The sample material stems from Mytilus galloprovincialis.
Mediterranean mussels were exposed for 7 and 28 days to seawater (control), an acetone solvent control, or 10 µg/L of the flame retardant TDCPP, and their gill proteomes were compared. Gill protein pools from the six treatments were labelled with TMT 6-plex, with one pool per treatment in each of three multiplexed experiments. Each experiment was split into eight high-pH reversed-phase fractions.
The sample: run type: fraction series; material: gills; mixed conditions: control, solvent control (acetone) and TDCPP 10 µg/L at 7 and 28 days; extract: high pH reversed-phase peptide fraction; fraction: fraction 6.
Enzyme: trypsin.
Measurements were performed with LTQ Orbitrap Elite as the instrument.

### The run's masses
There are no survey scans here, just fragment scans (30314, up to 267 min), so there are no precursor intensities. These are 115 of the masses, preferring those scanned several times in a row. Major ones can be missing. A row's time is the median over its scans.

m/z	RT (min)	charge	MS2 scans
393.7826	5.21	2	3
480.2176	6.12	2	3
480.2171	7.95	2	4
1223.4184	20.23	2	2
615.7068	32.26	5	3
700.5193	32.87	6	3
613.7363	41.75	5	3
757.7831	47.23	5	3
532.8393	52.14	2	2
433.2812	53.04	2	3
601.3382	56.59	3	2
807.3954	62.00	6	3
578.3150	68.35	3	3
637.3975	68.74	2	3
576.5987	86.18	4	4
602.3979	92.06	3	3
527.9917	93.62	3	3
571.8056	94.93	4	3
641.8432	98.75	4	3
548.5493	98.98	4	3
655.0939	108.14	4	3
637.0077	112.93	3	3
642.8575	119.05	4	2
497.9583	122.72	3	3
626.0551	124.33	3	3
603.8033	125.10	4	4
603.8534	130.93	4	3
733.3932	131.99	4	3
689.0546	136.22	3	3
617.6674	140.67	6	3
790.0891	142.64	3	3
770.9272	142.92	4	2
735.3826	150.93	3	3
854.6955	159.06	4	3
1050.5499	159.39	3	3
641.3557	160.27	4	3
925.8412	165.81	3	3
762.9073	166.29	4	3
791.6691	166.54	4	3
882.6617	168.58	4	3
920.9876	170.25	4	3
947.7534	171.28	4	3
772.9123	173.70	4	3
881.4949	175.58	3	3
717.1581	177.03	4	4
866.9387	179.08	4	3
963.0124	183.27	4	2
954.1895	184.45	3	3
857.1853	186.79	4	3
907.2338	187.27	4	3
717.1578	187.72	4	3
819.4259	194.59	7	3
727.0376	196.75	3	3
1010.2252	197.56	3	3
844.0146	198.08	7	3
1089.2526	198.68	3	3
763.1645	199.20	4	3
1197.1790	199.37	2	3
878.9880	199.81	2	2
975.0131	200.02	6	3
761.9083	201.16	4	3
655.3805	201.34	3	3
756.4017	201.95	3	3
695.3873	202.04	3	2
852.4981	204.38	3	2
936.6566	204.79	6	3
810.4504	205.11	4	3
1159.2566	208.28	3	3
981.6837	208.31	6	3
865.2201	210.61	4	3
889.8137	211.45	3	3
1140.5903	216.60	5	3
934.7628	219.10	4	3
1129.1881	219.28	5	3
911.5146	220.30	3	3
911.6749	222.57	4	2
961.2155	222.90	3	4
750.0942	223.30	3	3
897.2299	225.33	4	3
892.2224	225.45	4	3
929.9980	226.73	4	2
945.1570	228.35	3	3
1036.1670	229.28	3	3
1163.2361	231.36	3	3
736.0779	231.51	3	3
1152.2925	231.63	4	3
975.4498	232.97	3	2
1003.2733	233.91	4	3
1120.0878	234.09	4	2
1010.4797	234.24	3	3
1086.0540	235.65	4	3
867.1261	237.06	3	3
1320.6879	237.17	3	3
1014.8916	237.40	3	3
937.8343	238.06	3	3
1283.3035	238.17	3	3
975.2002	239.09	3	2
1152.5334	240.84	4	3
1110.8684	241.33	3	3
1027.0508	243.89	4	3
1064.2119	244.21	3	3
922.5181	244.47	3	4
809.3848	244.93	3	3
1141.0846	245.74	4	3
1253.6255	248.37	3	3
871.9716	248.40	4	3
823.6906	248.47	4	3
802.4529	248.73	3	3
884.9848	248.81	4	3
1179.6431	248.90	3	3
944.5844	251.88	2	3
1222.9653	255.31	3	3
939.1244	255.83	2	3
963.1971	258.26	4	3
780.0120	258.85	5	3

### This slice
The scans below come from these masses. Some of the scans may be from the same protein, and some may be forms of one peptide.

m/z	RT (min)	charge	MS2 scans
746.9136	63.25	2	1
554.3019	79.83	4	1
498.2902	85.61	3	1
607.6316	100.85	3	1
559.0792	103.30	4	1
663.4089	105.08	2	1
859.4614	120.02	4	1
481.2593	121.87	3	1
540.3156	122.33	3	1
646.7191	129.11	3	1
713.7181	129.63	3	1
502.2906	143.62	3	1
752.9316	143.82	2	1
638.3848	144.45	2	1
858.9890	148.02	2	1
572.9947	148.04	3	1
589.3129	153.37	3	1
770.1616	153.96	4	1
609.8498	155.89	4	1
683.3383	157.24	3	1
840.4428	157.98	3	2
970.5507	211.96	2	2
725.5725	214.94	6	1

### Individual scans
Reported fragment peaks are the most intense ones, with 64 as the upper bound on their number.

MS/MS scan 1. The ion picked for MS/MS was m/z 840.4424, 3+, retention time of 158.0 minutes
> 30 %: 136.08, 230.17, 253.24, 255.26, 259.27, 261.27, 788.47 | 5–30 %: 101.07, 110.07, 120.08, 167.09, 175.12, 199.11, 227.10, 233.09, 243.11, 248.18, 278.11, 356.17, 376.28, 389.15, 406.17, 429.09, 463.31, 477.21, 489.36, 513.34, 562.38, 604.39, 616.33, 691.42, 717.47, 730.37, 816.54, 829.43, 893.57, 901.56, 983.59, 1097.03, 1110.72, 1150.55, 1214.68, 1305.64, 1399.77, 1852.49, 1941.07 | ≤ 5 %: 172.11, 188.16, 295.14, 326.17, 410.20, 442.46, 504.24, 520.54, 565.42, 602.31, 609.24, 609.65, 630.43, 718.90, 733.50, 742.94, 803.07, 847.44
Peak annotations: 376.28 is y1, 463.31 is y2, 562.38 is y3, 691.42 is y4, 788.47 is y5, 901.56 is y6, 1214.68 is y9, 278.11 is b2, 406.17 is b3, 477.21 is b4, 1305.64 is b11, 389.15 is b3-NH3, 199.11 is int(PE-CO), 227.10 is int(PE), 243.11 is int(NQ), 326.17 is int(PEV), 356.17 is int(FAH), 101.07 is Imm-Q, 110.07 is Imm-H, 120.08 is Imm-F, 136.08 is Imm-Y, 230.17 is cleaved tag
Assignment: YNQAVFFAHLNPSELPEVSK(+229.16)
Certainty: 99%
Source protein: Uncharacterized protein (MGAL_10B026612, A0A8B6GEI5)

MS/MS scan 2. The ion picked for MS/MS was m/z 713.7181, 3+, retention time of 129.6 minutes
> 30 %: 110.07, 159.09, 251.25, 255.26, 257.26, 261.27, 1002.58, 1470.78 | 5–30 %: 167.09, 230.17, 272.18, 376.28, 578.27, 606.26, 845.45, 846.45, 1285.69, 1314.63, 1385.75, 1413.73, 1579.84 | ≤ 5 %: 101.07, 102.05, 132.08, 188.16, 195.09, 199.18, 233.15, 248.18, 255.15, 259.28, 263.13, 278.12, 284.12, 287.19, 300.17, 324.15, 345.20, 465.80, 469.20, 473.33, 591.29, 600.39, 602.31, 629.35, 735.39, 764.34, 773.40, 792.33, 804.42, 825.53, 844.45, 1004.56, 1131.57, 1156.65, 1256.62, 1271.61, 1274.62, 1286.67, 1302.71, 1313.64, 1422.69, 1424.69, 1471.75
Peak annotations: 233.15 is y2, 287.19 is b1, 1002.58 is b5, 1156.65 is b7, 1285.69 is b8, 1413.73 is b9, 1470.78 is b10, 804.42 is b11(2+), 102.05 is y1-H2O, 1385.75 is a9, 167.09 is int(GH-CO), 195.09 is int(GH), 272.18 is int(WI-CO), 284.12 is int(PGE), 300.17 is int(WI), 324.15 is int(HW), 469.20 is int(PGEQG), 606.26 is int(PGEQGH), 101.07 is Imm-Q, 110.07 is Imm-H, 159.09 is Imm-W, 230.17 is cleaved tag
Assignment: (+229.16)-GWK(+229.16)GDPGEQGHWIIT
Certainty: 99%
Source protein: Uncharacterized protein (MGAL_10B026612, A0A8B6GEI5)

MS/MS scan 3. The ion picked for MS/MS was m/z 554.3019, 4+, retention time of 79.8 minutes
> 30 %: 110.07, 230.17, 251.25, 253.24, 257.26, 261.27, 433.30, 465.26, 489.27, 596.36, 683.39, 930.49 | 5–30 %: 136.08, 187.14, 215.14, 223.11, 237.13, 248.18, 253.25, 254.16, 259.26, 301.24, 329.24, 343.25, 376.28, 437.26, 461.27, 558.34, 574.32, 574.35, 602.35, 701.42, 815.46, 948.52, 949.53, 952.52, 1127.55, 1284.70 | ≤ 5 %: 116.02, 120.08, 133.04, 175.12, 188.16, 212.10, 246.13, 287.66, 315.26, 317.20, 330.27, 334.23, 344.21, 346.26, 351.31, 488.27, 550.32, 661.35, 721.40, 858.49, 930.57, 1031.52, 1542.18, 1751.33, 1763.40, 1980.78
Peak annotations: 376.28 is y1, 433.30 is y2, 596.36 is y3, 683.39 is y4, 1284.70 is y9, 329.24 is b1, 489.27 is b2, 602.35 is b3, 701.42 is b4, 815.46 is b5, 930.49 is b6, 301.24 is a1, 461.27 is a2, 574.35 is a3, 212.10 is int(PN), 254.16 is int(PR), 465.26 is int(PRPN), 110.07 is Imm-H, 133.04 is Imm-C(cam), 136.08 is Imm-Y, 230.17 is cleaved tag
Assignment: (+229.16)-VC(+57.02)LVNDPRPNHSYGK(+229.16)
Certainty: 99%
Source protein: Bleomycin hydrolase (MGAL_10B074276, A0A8B6C004)

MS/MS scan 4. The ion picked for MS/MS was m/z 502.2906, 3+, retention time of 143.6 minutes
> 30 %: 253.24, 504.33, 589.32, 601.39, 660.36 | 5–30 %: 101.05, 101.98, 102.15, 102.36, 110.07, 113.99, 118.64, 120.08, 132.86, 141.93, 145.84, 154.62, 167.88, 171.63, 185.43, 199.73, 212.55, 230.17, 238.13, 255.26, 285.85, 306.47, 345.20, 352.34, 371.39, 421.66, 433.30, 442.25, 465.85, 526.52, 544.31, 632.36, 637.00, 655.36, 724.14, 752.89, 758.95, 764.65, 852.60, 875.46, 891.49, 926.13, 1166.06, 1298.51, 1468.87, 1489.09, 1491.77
Peak annotations: 433.30 is y2, 504.33 is y3, 601.39 is y4, 345.20 is b1, 442.25 is b2, 589.32 is b3, 660.36 is b4, 632.36 is a4, 120.08 is Imm-F, 230.17 is cleaved tag
Assignment: (+229.16)-DPFAPFPAGK(+229.16)
Certainty: 99%
Source protein: Elongation factor 1-gamma (MGAL_10B038562, A0A8B6FH66)

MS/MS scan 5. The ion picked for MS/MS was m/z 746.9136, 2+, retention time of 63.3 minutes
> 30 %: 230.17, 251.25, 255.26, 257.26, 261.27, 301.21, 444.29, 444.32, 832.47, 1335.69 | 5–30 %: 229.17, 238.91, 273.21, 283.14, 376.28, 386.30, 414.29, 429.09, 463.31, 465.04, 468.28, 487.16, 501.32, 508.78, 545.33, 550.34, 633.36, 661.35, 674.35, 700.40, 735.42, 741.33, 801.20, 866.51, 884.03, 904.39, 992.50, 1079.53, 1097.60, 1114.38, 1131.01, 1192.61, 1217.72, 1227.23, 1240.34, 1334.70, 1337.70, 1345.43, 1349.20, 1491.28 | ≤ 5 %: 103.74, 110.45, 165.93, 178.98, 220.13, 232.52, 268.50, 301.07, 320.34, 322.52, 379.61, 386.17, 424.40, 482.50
Peak annotations: 376.28 is y1, 463.31 is y2, 550.34 is y3, 735.42 is y5, 832.47 is y6, 992.50 is y7, 1079.53 is y8, 1192.61 is y9, 301.21 is b1, 414.29 is b2, 501.32 is b3, 661.35 is b4, 273.21 is a1, 386.30 is a2, 633.36 is a4, 283.14 is int(PGQ), 230.17 is cleaved tag
Assignment: (+229.16)-ALSC(+57.02)PGQSSK(+229.16)
Certainty: 99%
Source protein: Mothers against decapentaplegic homolog (MGAL_10B093836, A0A8B6FSK6)

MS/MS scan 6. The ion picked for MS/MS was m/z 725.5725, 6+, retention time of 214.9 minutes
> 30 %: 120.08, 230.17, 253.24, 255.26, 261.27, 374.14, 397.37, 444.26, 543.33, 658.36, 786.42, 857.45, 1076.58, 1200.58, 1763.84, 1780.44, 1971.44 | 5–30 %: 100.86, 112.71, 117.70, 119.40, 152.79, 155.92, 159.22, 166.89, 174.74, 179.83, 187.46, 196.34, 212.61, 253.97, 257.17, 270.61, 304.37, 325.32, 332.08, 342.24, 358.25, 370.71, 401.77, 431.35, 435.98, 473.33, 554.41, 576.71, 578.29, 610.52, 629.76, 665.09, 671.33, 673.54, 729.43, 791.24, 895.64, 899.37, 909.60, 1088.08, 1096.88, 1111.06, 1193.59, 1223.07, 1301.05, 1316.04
Peak annotations: 473.33 is y2, 444.26 is b2, 543.33 is b3, 658.36 is b4, 786.42 is b5, 857.45 is b6, 909.60 is y6-NH3, 120.08 is Imm-F, 230.17 is cleaved tag
Assignment: (+229.16)-DVVDQAFEALDK(+229.16)DHSGK(+229.16)LDFDEFLIALRPK(+229.16)
Certainty: 60%
Source protein: a variant or close relative of EF-hand domain-containing protein (AM593_08310, A0A3R5Q145), if the peptide is right

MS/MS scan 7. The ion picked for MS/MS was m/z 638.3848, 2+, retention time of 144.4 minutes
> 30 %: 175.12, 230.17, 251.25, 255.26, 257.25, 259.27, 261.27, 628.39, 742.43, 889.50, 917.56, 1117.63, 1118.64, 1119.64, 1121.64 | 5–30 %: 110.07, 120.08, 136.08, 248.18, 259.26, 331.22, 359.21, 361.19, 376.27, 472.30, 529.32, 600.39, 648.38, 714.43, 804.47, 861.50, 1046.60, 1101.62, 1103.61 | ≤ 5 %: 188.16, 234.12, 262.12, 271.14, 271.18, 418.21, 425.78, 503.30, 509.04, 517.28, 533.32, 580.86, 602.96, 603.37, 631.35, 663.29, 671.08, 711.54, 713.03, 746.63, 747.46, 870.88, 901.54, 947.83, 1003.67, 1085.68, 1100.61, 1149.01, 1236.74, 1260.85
Peak annotations: 175.12 is y1, 648.38 is y5, 804.47 is y7, 917.56 is y8, 359.21 is b1, 472.30 is b2, 529.32 is b3, 628.39 is b4, 742.43 is b5, 889.50 is b6, 271.18 is y2-NH3, 631.35 is y5-NH3, 331.22 is a1, 600.39 is a4, 714.43 is a5, 861.50 is a6, 271.14 is int(GVN), 361.19 is int(VNF), 418.21 is int(GVNF), 120.08 is Imm-F, 230.17 is cleaved tag
Assignment: (+229.16)-EIGVNFVLR
Certainty: 99%
Source protein: Lipocalin/cytosolic fatty-acid binding domain-containing protein (MGAL_10B027096, A0A8B6F9U2)

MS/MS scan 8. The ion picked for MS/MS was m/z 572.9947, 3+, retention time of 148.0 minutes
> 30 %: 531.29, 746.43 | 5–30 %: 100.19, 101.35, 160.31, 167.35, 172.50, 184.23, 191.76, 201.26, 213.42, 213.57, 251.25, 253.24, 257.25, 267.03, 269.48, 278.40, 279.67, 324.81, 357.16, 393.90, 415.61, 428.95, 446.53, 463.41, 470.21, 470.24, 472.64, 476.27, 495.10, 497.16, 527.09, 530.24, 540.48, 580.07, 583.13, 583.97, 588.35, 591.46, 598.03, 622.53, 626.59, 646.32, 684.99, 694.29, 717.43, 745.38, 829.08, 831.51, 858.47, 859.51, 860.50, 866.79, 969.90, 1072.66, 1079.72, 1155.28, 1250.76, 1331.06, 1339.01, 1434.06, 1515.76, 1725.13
Peak annotations: 531.29 is y5, 646.32 is y6, 745.38 is y7, 858.47 is y8, 588.35 is b4, 746.43 is b6, 859.51 is b7, 831.51 is a7
Assignment: (+229.16)-STGLTGLLVDPTSAR
Certainty: 90%
Source protein: NADH dehydrogenase (Ubiquinone) 1 alpha subcomplex subunit 5 (MGAL_10B064617, A0A8B6FVU5)

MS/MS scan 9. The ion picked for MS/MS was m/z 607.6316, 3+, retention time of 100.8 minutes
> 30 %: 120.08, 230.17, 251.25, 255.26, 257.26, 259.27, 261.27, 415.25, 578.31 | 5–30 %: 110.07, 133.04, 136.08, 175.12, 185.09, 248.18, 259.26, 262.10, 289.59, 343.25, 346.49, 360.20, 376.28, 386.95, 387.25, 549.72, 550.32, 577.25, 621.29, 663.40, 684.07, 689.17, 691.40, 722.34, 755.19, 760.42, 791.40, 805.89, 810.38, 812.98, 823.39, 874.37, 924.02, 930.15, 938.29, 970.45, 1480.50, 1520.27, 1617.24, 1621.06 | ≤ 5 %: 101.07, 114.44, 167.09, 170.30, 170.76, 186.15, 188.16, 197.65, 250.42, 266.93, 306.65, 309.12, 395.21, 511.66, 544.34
Peak annotations: 175.12 is y1, 360.20 is y3, 621.29 is y6, 722.34 is y7, 823.39 is y8, 970.45 is y9, 415.25 is b2, 578.31 is b3, 691.40 is b4, 387.25 is a2, 550.32 is a3, 663.40 is a4, 262.10 is int(SSS), 101.07 is Imm-Q, 120.08 is Imm-F, 133.04 is Imm-C(cam), 136.08 is Imm-Y, 230.17 is cleaved tag
Assignment: (+229.16)-GQYIC(+57.02)FTTSSSGQR
Certainty: 99%
Source protein: Neuronal cell adhesion molecule (MGAL_10B040741, A0A8B6CBW5)

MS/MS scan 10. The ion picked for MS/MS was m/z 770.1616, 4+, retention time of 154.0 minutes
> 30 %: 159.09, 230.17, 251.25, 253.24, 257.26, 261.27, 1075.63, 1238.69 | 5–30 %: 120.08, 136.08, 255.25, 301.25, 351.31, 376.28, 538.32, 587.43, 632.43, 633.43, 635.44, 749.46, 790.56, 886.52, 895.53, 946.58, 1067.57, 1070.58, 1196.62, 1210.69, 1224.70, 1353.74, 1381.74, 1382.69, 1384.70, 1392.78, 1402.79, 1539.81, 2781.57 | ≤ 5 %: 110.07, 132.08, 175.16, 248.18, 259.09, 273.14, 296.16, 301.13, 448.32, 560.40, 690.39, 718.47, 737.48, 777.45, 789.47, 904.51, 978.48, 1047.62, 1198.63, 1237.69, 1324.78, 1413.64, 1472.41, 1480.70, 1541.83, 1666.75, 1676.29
Peak annotations: 376.28 is y1, 790.56 is y3, 1224.70 is y7, 1353.74 is y8, 587.43 is b1, 718.47 is b2, 946.58 is b4, 1075.63 is b5, 538.32 is b5(2+), 1238.69 is b6, 1047.62 is a5, 1210.69 is a6, 120.08 is Imm-F, 136.08 is Imm-Y, 159.09 is Imm-W, 230.17 is cleaved tag
Assignment: (+229.16)-K(+229.16)MVEEYWNWEGDFDGK(+229.16)K(+229.16)
Certainty: 99%
Source protein: Elongation factor 1-gamma (MGAL_10B038562, A0A8B6FH66)

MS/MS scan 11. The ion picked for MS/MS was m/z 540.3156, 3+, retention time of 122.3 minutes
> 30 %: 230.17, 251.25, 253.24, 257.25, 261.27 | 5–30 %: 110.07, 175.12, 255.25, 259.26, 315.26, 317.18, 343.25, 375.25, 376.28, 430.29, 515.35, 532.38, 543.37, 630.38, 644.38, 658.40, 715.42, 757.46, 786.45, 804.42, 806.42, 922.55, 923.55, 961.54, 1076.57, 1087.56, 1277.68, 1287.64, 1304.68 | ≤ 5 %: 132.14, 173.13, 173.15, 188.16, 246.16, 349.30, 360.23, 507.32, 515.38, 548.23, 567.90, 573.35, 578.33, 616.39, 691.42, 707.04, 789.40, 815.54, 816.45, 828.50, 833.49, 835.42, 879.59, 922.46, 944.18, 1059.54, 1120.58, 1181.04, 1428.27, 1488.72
Peak annotations: 175.12 is y1, 532.38 is y2, 833.49 is y4, 961.54 is y6, 1076.57 is y7, 343.25 is b1, 430.29 is b2, 543.37 is b3, 658.40 is b4, 715.42 is b5, 786.45 is b6, 1087.56 is b8, 515.35 is y2-NH3, 630.38 is y3-NH3, 816.45 is y4-NH3, 1059.54 is y7-NH3, 315.26 is a1, 515.38 is a3, 230.17 is cleaved tag
Assignment: (+229.16)-LSLN(+0.98)GAWDK(+229.16)R
Certainty: 99%
Source protein: Spectrin beta (MGAL_10B013997, A0A8B6ERW8)

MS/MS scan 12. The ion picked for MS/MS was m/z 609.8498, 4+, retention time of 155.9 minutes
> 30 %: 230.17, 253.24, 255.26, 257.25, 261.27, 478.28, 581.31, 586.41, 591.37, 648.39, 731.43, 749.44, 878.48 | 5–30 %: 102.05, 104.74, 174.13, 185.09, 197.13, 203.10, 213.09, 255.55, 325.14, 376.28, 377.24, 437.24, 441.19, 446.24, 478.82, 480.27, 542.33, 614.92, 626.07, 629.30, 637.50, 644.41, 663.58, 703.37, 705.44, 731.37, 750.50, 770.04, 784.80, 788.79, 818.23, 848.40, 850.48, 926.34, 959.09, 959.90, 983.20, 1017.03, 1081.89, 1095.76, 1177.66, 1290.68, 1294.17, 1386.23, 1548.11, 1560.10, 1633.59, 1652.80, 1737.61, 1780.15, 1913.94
Peak annotations: 376.28 is y1, 586.41 is y3, 377.24 is b1, 478.28 is b2, 591.37 is b3, 648.39 is b4, 749.44 is b5, 878.48 is b6, 731.43 is b5-H2O, 1290.68 is b10-H2O, 850.48 is a6, 102.05 is Imm-E, 230.17 is cleaved tag
Assignment: (+229.16)-FTLGTEIDTTTLDGRPLK(+229.16)
Certainty: 90%
Source protein: Uncharacterized protein (MGAL_10B036217, A0A8B6EYQ6)

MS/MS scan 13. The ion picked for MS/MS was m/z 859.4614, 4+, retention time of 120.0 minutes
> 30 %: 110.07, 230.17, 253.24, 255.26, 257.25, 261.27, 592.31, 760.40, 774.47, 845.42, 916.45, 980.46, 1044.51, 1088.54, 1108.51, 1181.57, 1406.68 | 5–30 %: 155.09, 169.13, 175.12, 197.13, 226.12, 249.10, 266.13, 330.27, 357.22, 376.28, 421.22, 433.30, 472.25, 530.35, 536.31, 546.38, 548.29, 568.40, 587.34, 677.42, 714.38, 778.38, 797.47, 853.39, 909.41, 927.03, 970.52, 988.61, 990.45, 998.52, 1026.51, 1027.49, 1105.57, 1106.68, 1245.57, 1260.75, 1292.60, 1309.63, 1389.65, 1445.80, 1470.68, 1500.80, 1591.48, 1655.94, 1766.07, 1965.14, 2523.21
Peak annotations: no ion series assigned
Assignment: not identified

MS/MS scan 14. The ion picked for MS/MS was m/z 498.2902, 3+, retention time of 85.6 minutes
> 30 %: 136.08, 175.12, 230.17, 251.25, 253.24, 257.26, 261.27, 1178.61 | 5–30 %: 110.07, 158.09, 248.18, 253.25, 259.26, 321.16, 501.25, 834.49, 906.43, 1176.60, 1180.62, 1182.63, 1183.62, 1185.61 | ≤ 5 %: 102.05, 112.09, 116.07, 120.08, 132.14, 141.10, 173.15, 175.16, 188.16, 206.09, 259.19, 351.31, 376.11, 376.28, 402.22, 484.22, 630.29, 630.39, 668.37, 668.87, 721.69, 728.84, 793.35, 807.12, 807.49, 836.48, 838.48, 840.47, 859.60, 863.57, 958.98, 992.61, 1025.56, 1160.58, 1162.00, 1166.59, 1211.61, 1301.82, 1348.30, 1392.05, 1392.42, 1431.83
Peak annotations: 175.12 is y1, 501.25 is y3, 630.29 is y4, 793.35 is y5, 906.43 is y6, 863.57 is b3, 992.61 is b4, 158.09 is y1-NH3, 321.16 is y2-NH3, 484.22 is y3-NH3, 102.05 is Imm-E, 112.09 is Imm-R-NH3, 136.08 is Imm-Y, 230.17 is cleaved tag
Assignment: (+229.16)-K(+229.16)LYEYYR
Certainty: 98%
Source protein: Spectrin beta (MGAL_10B013997, A0A8B6ERW8)

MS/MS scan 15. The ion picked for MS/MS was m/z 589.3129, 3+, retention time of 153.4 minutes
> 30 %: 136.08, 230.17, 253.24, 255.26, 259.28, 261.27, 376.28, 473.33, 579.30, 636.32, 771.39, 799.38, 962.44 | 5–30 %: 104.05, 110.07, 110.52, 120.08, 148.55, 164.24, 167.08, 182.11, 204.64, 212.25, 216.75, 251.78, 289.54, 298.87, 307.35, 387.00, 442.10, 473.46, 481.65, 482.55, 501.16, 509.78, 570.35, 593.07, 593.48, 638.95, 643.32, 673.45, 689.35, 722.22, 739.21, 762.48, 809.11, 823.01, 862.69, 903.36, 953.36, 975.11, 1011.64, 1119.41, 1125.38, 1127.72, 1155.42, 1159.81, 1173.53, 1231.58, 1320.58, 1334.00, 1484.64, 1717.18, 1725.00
Peak annotations: 376.28 is y1, 473.33 is y2, 673.45 is y4, 579.30 is b3, 636.32 is b4, 799.38 is b5, 962.44 is b6, 643.32 is y9-NH3(2+), 771.39 is a5, 104.05 is Imm-M, 120.08 is Imm-F, 136.08 is Imm-Y, 230.17 is cleaved tag
Assignment: (+229.16)-FSDGYYMLSPK(+229.16)
Certainty: 99%
Source protein: Uncharacterized protein (MGAL_10B026612, A0A8B6GEI5)

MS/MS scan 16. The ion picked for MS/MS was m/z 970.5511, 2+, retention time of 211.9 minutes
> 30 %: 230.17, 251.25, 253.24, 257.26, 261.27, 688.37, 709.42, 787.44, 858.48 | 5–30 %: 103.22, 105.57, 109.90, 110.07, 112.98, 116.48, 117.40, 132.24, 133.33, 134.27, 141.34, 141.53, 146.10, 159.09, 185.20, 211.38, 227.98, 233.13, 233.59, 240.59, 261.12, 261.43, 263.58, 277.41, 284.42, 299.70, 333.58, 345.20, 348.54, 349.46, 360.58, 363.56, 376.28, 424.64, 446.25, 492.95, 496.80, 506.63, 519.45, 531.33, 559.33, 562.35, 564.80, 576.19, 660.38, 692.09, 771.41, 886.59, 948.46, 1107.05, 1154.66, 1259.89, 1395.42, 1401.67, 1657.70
Peak annotations: 376.28 is y1, 562.35 is y2, 709.42 is y3, 345.20 is b1, 446.25 is b2, 559.33 is b3, 688.37 is b4, 787.44 is b5, 858.48 is b6, 531.33 is a3, 660.38 is a4, 159.09 is Imm-W, 230.17 is cleaved tag
Assignment: (+229.16)-DTLEVALPYFWK(+229.16)
Certainty: 99%
Source protein: Elongation factor 1-gamma (MGAL_10B038562, A0A8B6FH66)

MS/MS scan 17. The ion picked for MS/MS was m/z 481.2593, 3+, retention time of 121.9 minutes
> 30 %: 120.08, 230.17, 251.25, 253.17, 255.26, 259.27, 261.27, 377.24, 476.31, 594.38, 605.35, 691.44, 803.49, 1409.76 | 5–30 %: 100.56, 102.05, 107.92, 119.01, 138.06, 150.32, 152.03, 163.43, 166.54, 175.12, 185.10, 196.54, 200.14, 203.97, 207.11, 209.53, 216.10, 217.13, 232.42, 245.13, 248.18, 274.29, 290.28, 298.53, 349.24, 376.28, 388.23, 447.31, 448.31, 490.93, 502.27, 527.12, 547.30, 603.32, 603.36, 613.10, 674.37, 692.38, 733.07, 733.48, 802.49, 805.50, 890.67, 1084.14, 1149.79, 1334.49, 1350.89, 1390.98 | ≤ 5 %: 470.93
Peak annotations: 175.12 is y1, 388.23 is y3, 502.27 is y4, 603.32 is y5, 377.24 is b1, 476.31 is b2, 605.35 is b3, 692.38 is b4, 674.37 is b4-H2O, 349.24 is a1, 448.31 is a2, 102.05 is Imm-E, 120.08 is Imm-F, 230.17 is cleaved tag
Assignment: (+229.16)-FVESFTNVNR
Certainty: 99%
Source protein: Elongation factor 1-gamma (MGAL_10B038562, A0A8B6FH66)

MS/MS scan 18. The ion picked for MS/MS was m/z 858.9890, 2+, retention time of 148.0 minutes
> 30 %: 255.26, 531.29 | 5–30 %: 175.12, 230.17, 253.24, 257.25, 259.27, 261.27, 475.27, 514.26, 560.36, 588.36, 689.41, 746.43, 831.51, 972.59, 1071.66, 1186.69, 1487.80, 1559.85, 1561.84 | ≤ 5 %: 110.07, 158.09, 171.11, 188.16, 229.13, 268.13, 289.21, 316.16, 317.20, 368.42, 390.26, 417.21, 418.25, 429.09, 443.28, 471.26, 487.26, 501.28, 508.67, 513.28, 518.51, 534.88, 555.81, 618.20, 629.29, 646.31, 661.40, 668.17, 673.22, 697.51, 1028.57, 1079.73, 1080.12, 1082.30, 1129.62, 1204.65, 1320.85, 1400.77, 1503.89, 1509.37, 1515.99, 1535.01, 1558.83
Same neutral mass as scan 8, at another charge and at about the same time. The peaks in common include scan 8's b4, b6, y5 and y6.
Peak annotations: 175.12 is y1, 531.29 is y5, 646.31 is y6, 1028.57 is y10, 1129.62 is y11, 1400.77 is y14, 317.20 is b1, 418.25 is b2, 475.27 is b3, 588.36 is b4, 689.41 is b5, 746.43 is b6, 972.59 is b8, 1071.66 is b9, 1186.69 is b10, 158.09 is y1-NH3, 229.13 is y2-NH3, 316.16 is y3-NH3, 417.21 is y4-NH3, 513.28 is y5-H2O, 514.26 is y5-NH3, 629.29 is y6-NH3, 289.21 is a1, 390.26 is a2, 560.36 is a4, 661.40 is a5, 171.11 is int(GL), 230.17 is cleaved tag
Assignment: (+229.16)-STGLTGLLVDPTSAR
Certainty: 99%
Source protein: NADH dehydrogenase (Ubiquinone) 1 alpha subcomplex subunit 5 (MGAL_10B064617, A0A8B6FVU5)

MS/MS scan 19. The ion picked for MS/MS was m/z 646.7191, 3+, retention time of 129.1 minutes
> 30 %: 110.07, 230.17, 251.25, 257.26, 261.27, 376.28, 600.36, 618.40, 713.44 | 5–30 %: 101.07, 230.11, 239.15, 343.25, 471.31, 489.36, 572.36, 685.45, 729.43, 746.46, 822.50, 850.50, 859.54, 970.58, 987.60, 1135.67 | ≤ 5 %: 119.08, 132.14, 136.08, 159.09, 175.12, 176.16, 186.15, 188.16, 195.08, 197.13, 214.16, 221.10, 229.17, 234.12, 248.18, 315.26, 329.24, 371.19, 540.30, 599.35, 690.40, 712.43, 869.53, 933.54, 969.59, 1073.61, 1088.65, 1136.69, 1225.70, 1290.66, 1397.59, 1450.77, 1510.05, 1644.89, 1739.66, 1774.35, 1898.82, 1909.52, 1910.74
Peak annotations: 376.28 is y1, 489.36 is y2, 618.40 is y3, 746.46 is y4, 859.54 is y5, 987.60 is y6, 1088.65 is y7, 1225.70 is y8, 343.25 is b1, 471.31 is b2, 600.36 is b3, 713.44 is b4, 850.50 is b5, 540.30 is b7(2+), 729.43 is y4-NH3, 969.59 is y6-H2O, 970.58 is y6-NH3, 933.54 is b6-H2O, 315.26 is a1, 572.36 is a3, 685.45 is a4, 822.50 is a5, 230.11 is int(TQ), 371.19 is int(QEL), 101.07 is Imm-Q, 110.07 is Imm-H, 230.17 is cleaved tag
Assignment: (+229.16)-LQELHTQLQELK(+229.16)
Certainty: 99%
Source protein: Spectrin beta (MGAL_10B013997, A0A8B6ERW8)

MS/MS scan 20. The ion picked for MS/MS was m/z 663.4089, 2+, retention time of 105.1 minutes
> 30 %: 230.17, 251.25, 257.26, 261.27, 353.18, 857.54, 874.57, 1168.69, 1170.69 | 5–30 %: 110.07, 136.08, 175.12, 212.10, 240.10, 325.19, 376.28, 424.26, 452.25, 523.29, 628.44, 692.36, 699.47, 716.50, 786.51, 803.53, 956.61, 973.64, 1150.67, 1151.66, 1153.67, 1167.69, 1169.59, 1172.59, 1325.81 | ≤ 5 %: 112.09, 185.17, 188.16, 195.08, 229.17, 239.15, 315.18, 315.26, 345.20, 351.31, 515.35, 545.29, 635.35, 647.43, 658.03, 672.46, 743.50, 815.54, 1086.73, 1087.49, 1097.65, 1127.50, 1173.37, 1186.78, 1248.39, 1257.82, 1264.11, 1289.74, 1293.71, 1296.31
Peak annotations: 376.28 is y1, 647.43 is y4, 803.53 is y5, 973.64 is y7, 353.18 is b3, 523.29 is b5, 786.51 is y5-NH3, 956.61 is y7-NH3, 325.19 is a3, 1325.81 is precursor, 112.09 is Imm-R-NH3, 230.17 is cleaved tag
Assignment: (+42.01)-VNPGLRSLAK(+229.16)
Certainty: 40%
Source protein: DNA-directed DNA polymerase (MGAL_10B047541, A0A8B6FC73), if the peptide is right

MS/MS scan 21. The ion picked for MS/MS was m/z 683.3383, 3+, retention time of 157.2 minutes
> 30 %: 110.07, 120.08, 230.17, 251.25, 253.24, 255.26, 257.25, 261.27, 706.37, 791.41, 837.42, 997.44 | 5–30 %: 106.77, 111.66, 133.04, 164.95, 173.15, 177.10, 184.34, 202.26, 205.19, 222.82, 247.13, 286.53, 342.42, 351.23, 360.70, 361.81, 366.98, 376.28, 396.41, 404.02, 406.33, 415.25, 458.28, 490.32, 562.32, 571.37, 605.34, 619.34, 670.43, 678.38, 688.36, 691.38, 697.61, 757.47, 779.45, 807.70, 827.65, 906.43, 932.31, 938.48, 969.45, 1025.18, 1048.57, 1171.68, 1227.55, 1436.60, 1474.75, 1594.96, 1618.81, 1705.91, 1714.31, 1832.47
Peak annotations: 376.28 is y1, 490.32 is y2, 605.34 is y3, 791.41 is y5, 938.48 is y6, 415.25 is b2, 562.32 is b3, 619.34 is b4, 706.37 is b5, 837.42 is b6, 997.44 is b7, 688.36 is b5-H2O, 678.38 is a5, 969.45 is a7, 120.08 is Imm-F, 133.04 is Imm-C(cam), 230.17 is cleaved tag
Assignment: (+229.16)-NAFGSMC(+57.02)IFGEDNK(+229.16)
Certainty: 99%
Source protein: Elongation factor 1-gamma (MGAL_10B038562, A0A8B6FH66)

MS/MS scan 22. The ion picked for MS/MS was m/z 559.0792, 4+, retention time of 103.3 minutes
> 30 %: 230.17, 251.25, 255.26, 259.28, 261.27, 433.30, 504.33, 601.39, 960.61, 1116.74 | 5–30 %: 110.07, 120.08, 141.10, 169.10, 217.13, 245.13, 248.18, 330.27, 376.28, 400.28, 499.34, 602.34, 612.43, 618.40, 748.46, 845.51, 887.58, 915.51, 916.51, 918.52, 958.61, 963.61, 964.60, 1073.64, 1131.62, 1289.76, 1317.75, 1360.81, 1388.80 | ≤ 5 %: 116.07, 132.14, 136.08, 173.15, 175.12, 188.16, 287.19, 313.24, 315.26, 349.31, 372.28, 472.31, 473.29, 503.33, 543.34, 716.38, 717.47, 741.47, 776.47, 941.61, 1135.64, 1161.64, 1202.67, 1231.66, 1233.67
Compared with scan 4, the neutral mass is about 728.44 Da heavier. The peaks in common include scan 4's y2, y3 and y4. Moved by the same mass: that scan's b1 to 1073.64 (b5 here), b3 to 1317.75 (b7 here), b4 to 1388.80 (b8 here).
Peak annotations: 376.28 is y1, 433.30 is y2, 504.33 is y3, 601.39 is y4, 748.46 is y5, 845.51 is y6, 472.31 is b2, 958.61 is b4, 1073.64 is b5, 1317.75 is b7, 1388.80 is b8, 330.27 is a1, 1289.76 is a7, 1360.81 is a8, 602.34 is int(EK(+229.16)D), 716.38 is int(NEK(+229.16)D), 120.08 is Imm-F, 230.17 is cleaved tag
Assignment: K(+229.16)NEK(+229.16)DPFAPFPAGK(+229.16)
Certainty: 80%
Alternative assignments: (+229.16)-KNEK(+229.16)DPFAPFPAGK(+229.16) (15%)
The peaks do not settle the modification site.
Source protein: Elongation factor 1-gamma (MGAL_10B038562, A0A8B6FH66)

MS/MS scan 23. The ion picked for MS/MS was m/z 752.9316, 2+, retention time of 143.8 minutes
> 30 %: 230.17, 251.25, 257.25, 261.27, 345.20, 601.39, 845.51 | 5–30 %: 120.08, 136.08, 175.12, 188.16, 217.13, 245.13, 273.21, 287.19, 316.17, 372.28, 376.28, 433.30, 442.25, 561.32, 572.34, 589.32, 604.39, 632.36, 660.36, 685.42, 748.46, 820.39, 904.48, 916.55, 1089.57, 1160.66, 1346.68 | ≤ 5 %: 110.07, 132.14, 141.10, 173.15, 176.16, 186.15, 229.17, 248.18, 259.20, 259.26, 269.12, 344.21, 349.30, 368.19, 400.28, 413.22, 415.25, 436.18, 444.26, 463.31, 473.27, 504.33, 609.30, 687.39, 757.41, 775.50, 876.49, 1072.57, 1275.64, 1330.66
The same neutral mass as scan 4, in a different charge state and at about the same time. Recurring here: scan 4's b1, b2, b3, b4, y2, y3 and y4.
Peak annotations: 376.28 is y1, 433.30 is y2, 504.33 is y3, 601.39 is y4, 748.46 is y5, 845.51 is y6, 916.55 is y7, 1160.66 is y9, 345.20 is b1, 442.25 is b2, 589.32 is b3, 660.36 is b4, 757.41 is b5, 904.48 is b6, 1072.57 is b8, 561.32 is a3, 632.36 is a4, 876.49 is a6, 316.17 is int(PFA), 413.22 is int(PFAP), 120.08 is Imm-F, 230.17 is cleaved tag
Assignment: (+229.16)-DPFAPFPAGK(+229.16)
Certainty: 99%
Source protein: Elongation factor 1-gamma (MGAL_10B038562, A0A8B6FH66)

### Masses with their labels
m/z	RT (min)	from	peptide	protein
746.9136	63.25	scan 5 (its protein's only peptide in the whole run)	(+229.16)-ALSC(+57.02)PGQSSK(+229.16)	Mothers against decapentaplegic homolog (A0A8B6FSK6) (rests on one peptide)
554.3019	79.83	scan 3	(+229.16)-VC(+57.02)LVNDPRPNHSYGK(+229.16)	Bleomycin hydrolase (A0A8B6C004)
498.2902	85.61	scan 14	(+229.16)-K(+229.16)LYEYYR	Spectrin beta (A0A8B6ERW8)
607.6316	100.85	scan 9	(+229.16)-GQYIC(+57.02)FTTSSSGQR	Neuronal cell adhesion molecule (A0A8B6CBW5)
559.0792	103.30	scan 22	K(+229.16)NEK(+229.16)DPFAPFPAGK(+229.16) (site uncertain)	Elongation factor 1-gamma (A0A8B6FH66)
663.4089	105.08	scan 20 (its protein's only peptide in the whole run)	(+42.01)-VNPGLRSLAK(+229.16) (only a guess)	DNA-directed DNA polymerase (A0A8B6FC73), if the peptide is right (rests on one peptide)
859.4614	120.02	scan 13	unknown	-
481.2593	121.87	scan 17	(+229.16)-FVESFTNVNR	Elongation factor 1-gamma (A0A8B6FH66)
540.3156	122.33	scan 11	(+229.16)-LSLN(+0.98)GAWDK(+229.16)R	Spectrin beta (A0A8B6ERW8)
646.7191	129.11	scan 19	(+229.16)-LQELHTQLQELK(+229.16)	Spectrin beta (A0A8B6ERW8)
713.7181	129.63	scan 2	(+229.16)-GWK(+229.16)GDPGEQGHWIIT	Uncharacterized protein (A0A8B6GEI5)
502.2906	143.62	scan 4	(+229.16)-DPFAPFPAGK(+229.16)	Elongation factor 1-gamma (A0A8B6FH66)
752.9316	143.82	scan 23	(+229.16)-DPFAPFPAGK(+229.16)	Elongation factor 1-gamma (A0A8B6FH66)
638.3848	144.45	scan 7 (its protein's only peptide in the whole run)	(+229.16)-EIGVNFVLR	Lipocalin/cytosolic fatty-acid binding domain-containing protein (A0A8B6F9U2) (rests on one peptide)
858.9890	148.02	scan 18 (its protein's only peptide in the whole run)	(+229.16)-STGLTGLLVDPTSAR	NADH dehydrogenase (Ubiquinone) 1 alpha subcomplex subunit 5 (A0A8B6FVU5) (rests on one peptide)
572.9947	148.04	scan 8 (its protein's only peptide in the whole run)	(+229.16)-STGLTGLLVDPTSAR	NADH dehydrogenase (Ubiquinone) 1 alpha subcomplex subunit 5 (A0A8B6FVU5) (rests on one peptide)
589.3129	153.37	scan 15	(+229.16)-FSDGYYMLSPK(+229.16)	Uncharacterized protein (A0A8B6GEI5)
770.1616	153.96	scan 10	(+229.16)-K(+229.16)MVEEYWNWEGDFDGK(+229.16)K(+229.16)	Elongation factor 1-gamma (A0A8B6FH66)
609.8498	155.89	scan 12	(+229.16)-FTLGTEIDTTTLDGRPLK(+229.16)	Uncharacterized protein (A0A8B6EYQ6)
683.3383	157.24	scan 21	(+229.16)-NAFGSMC(+57.02)IFGEDNK(+229.16)	Elongation factor 1-gamma (A0A8B6FH66)
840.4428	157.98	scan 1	YNQAVFFAHLNPSELPEVSK(+229.16)	Uncharacterized protein (A0A8B6GEI5)
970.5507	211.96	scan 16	(+229.16)-DTLEVALPYFWK(+229.16)	Elongation factor 1-gamma (A0A8B6FH66)
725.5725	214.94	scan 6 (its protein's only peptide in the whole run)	(+229.16)-DVVDQAFEALDK(+229.16)DHSGK(+229.16)LDFDEFLIALRPK(+229.16) (uncertain)	a variant or close relative of EF-hand domain-containing protein (A0A3R5Q145), if the peptide is right (rests on one peptide)

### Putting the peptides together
- Scans 1, 2 and 15: 3 peptides of Uncharacterized protein (MGAL_10B026612, A0A8B6GEI5). These scans cover residues 281-300, 406-416 and 435-449 of its 449 residues.
- Scans 4, 10, 16, 17, 21, 22 and 23: 6 peptides of Elongation factor 1-gamma (MGAL_10B038562, A0A8B6FH66). These scans cover residues 176-185, 261-274, 288-299, 342-355 and 398-414 of its 422 residues.
- Scans 11, 14 and 19: 3 peptides of Spectrin beta (MGAL_10B013997, A0A8B6ERW8). These scans cover residues 798-807, 1213-1224 and 1345-1351 of its 1383 residues.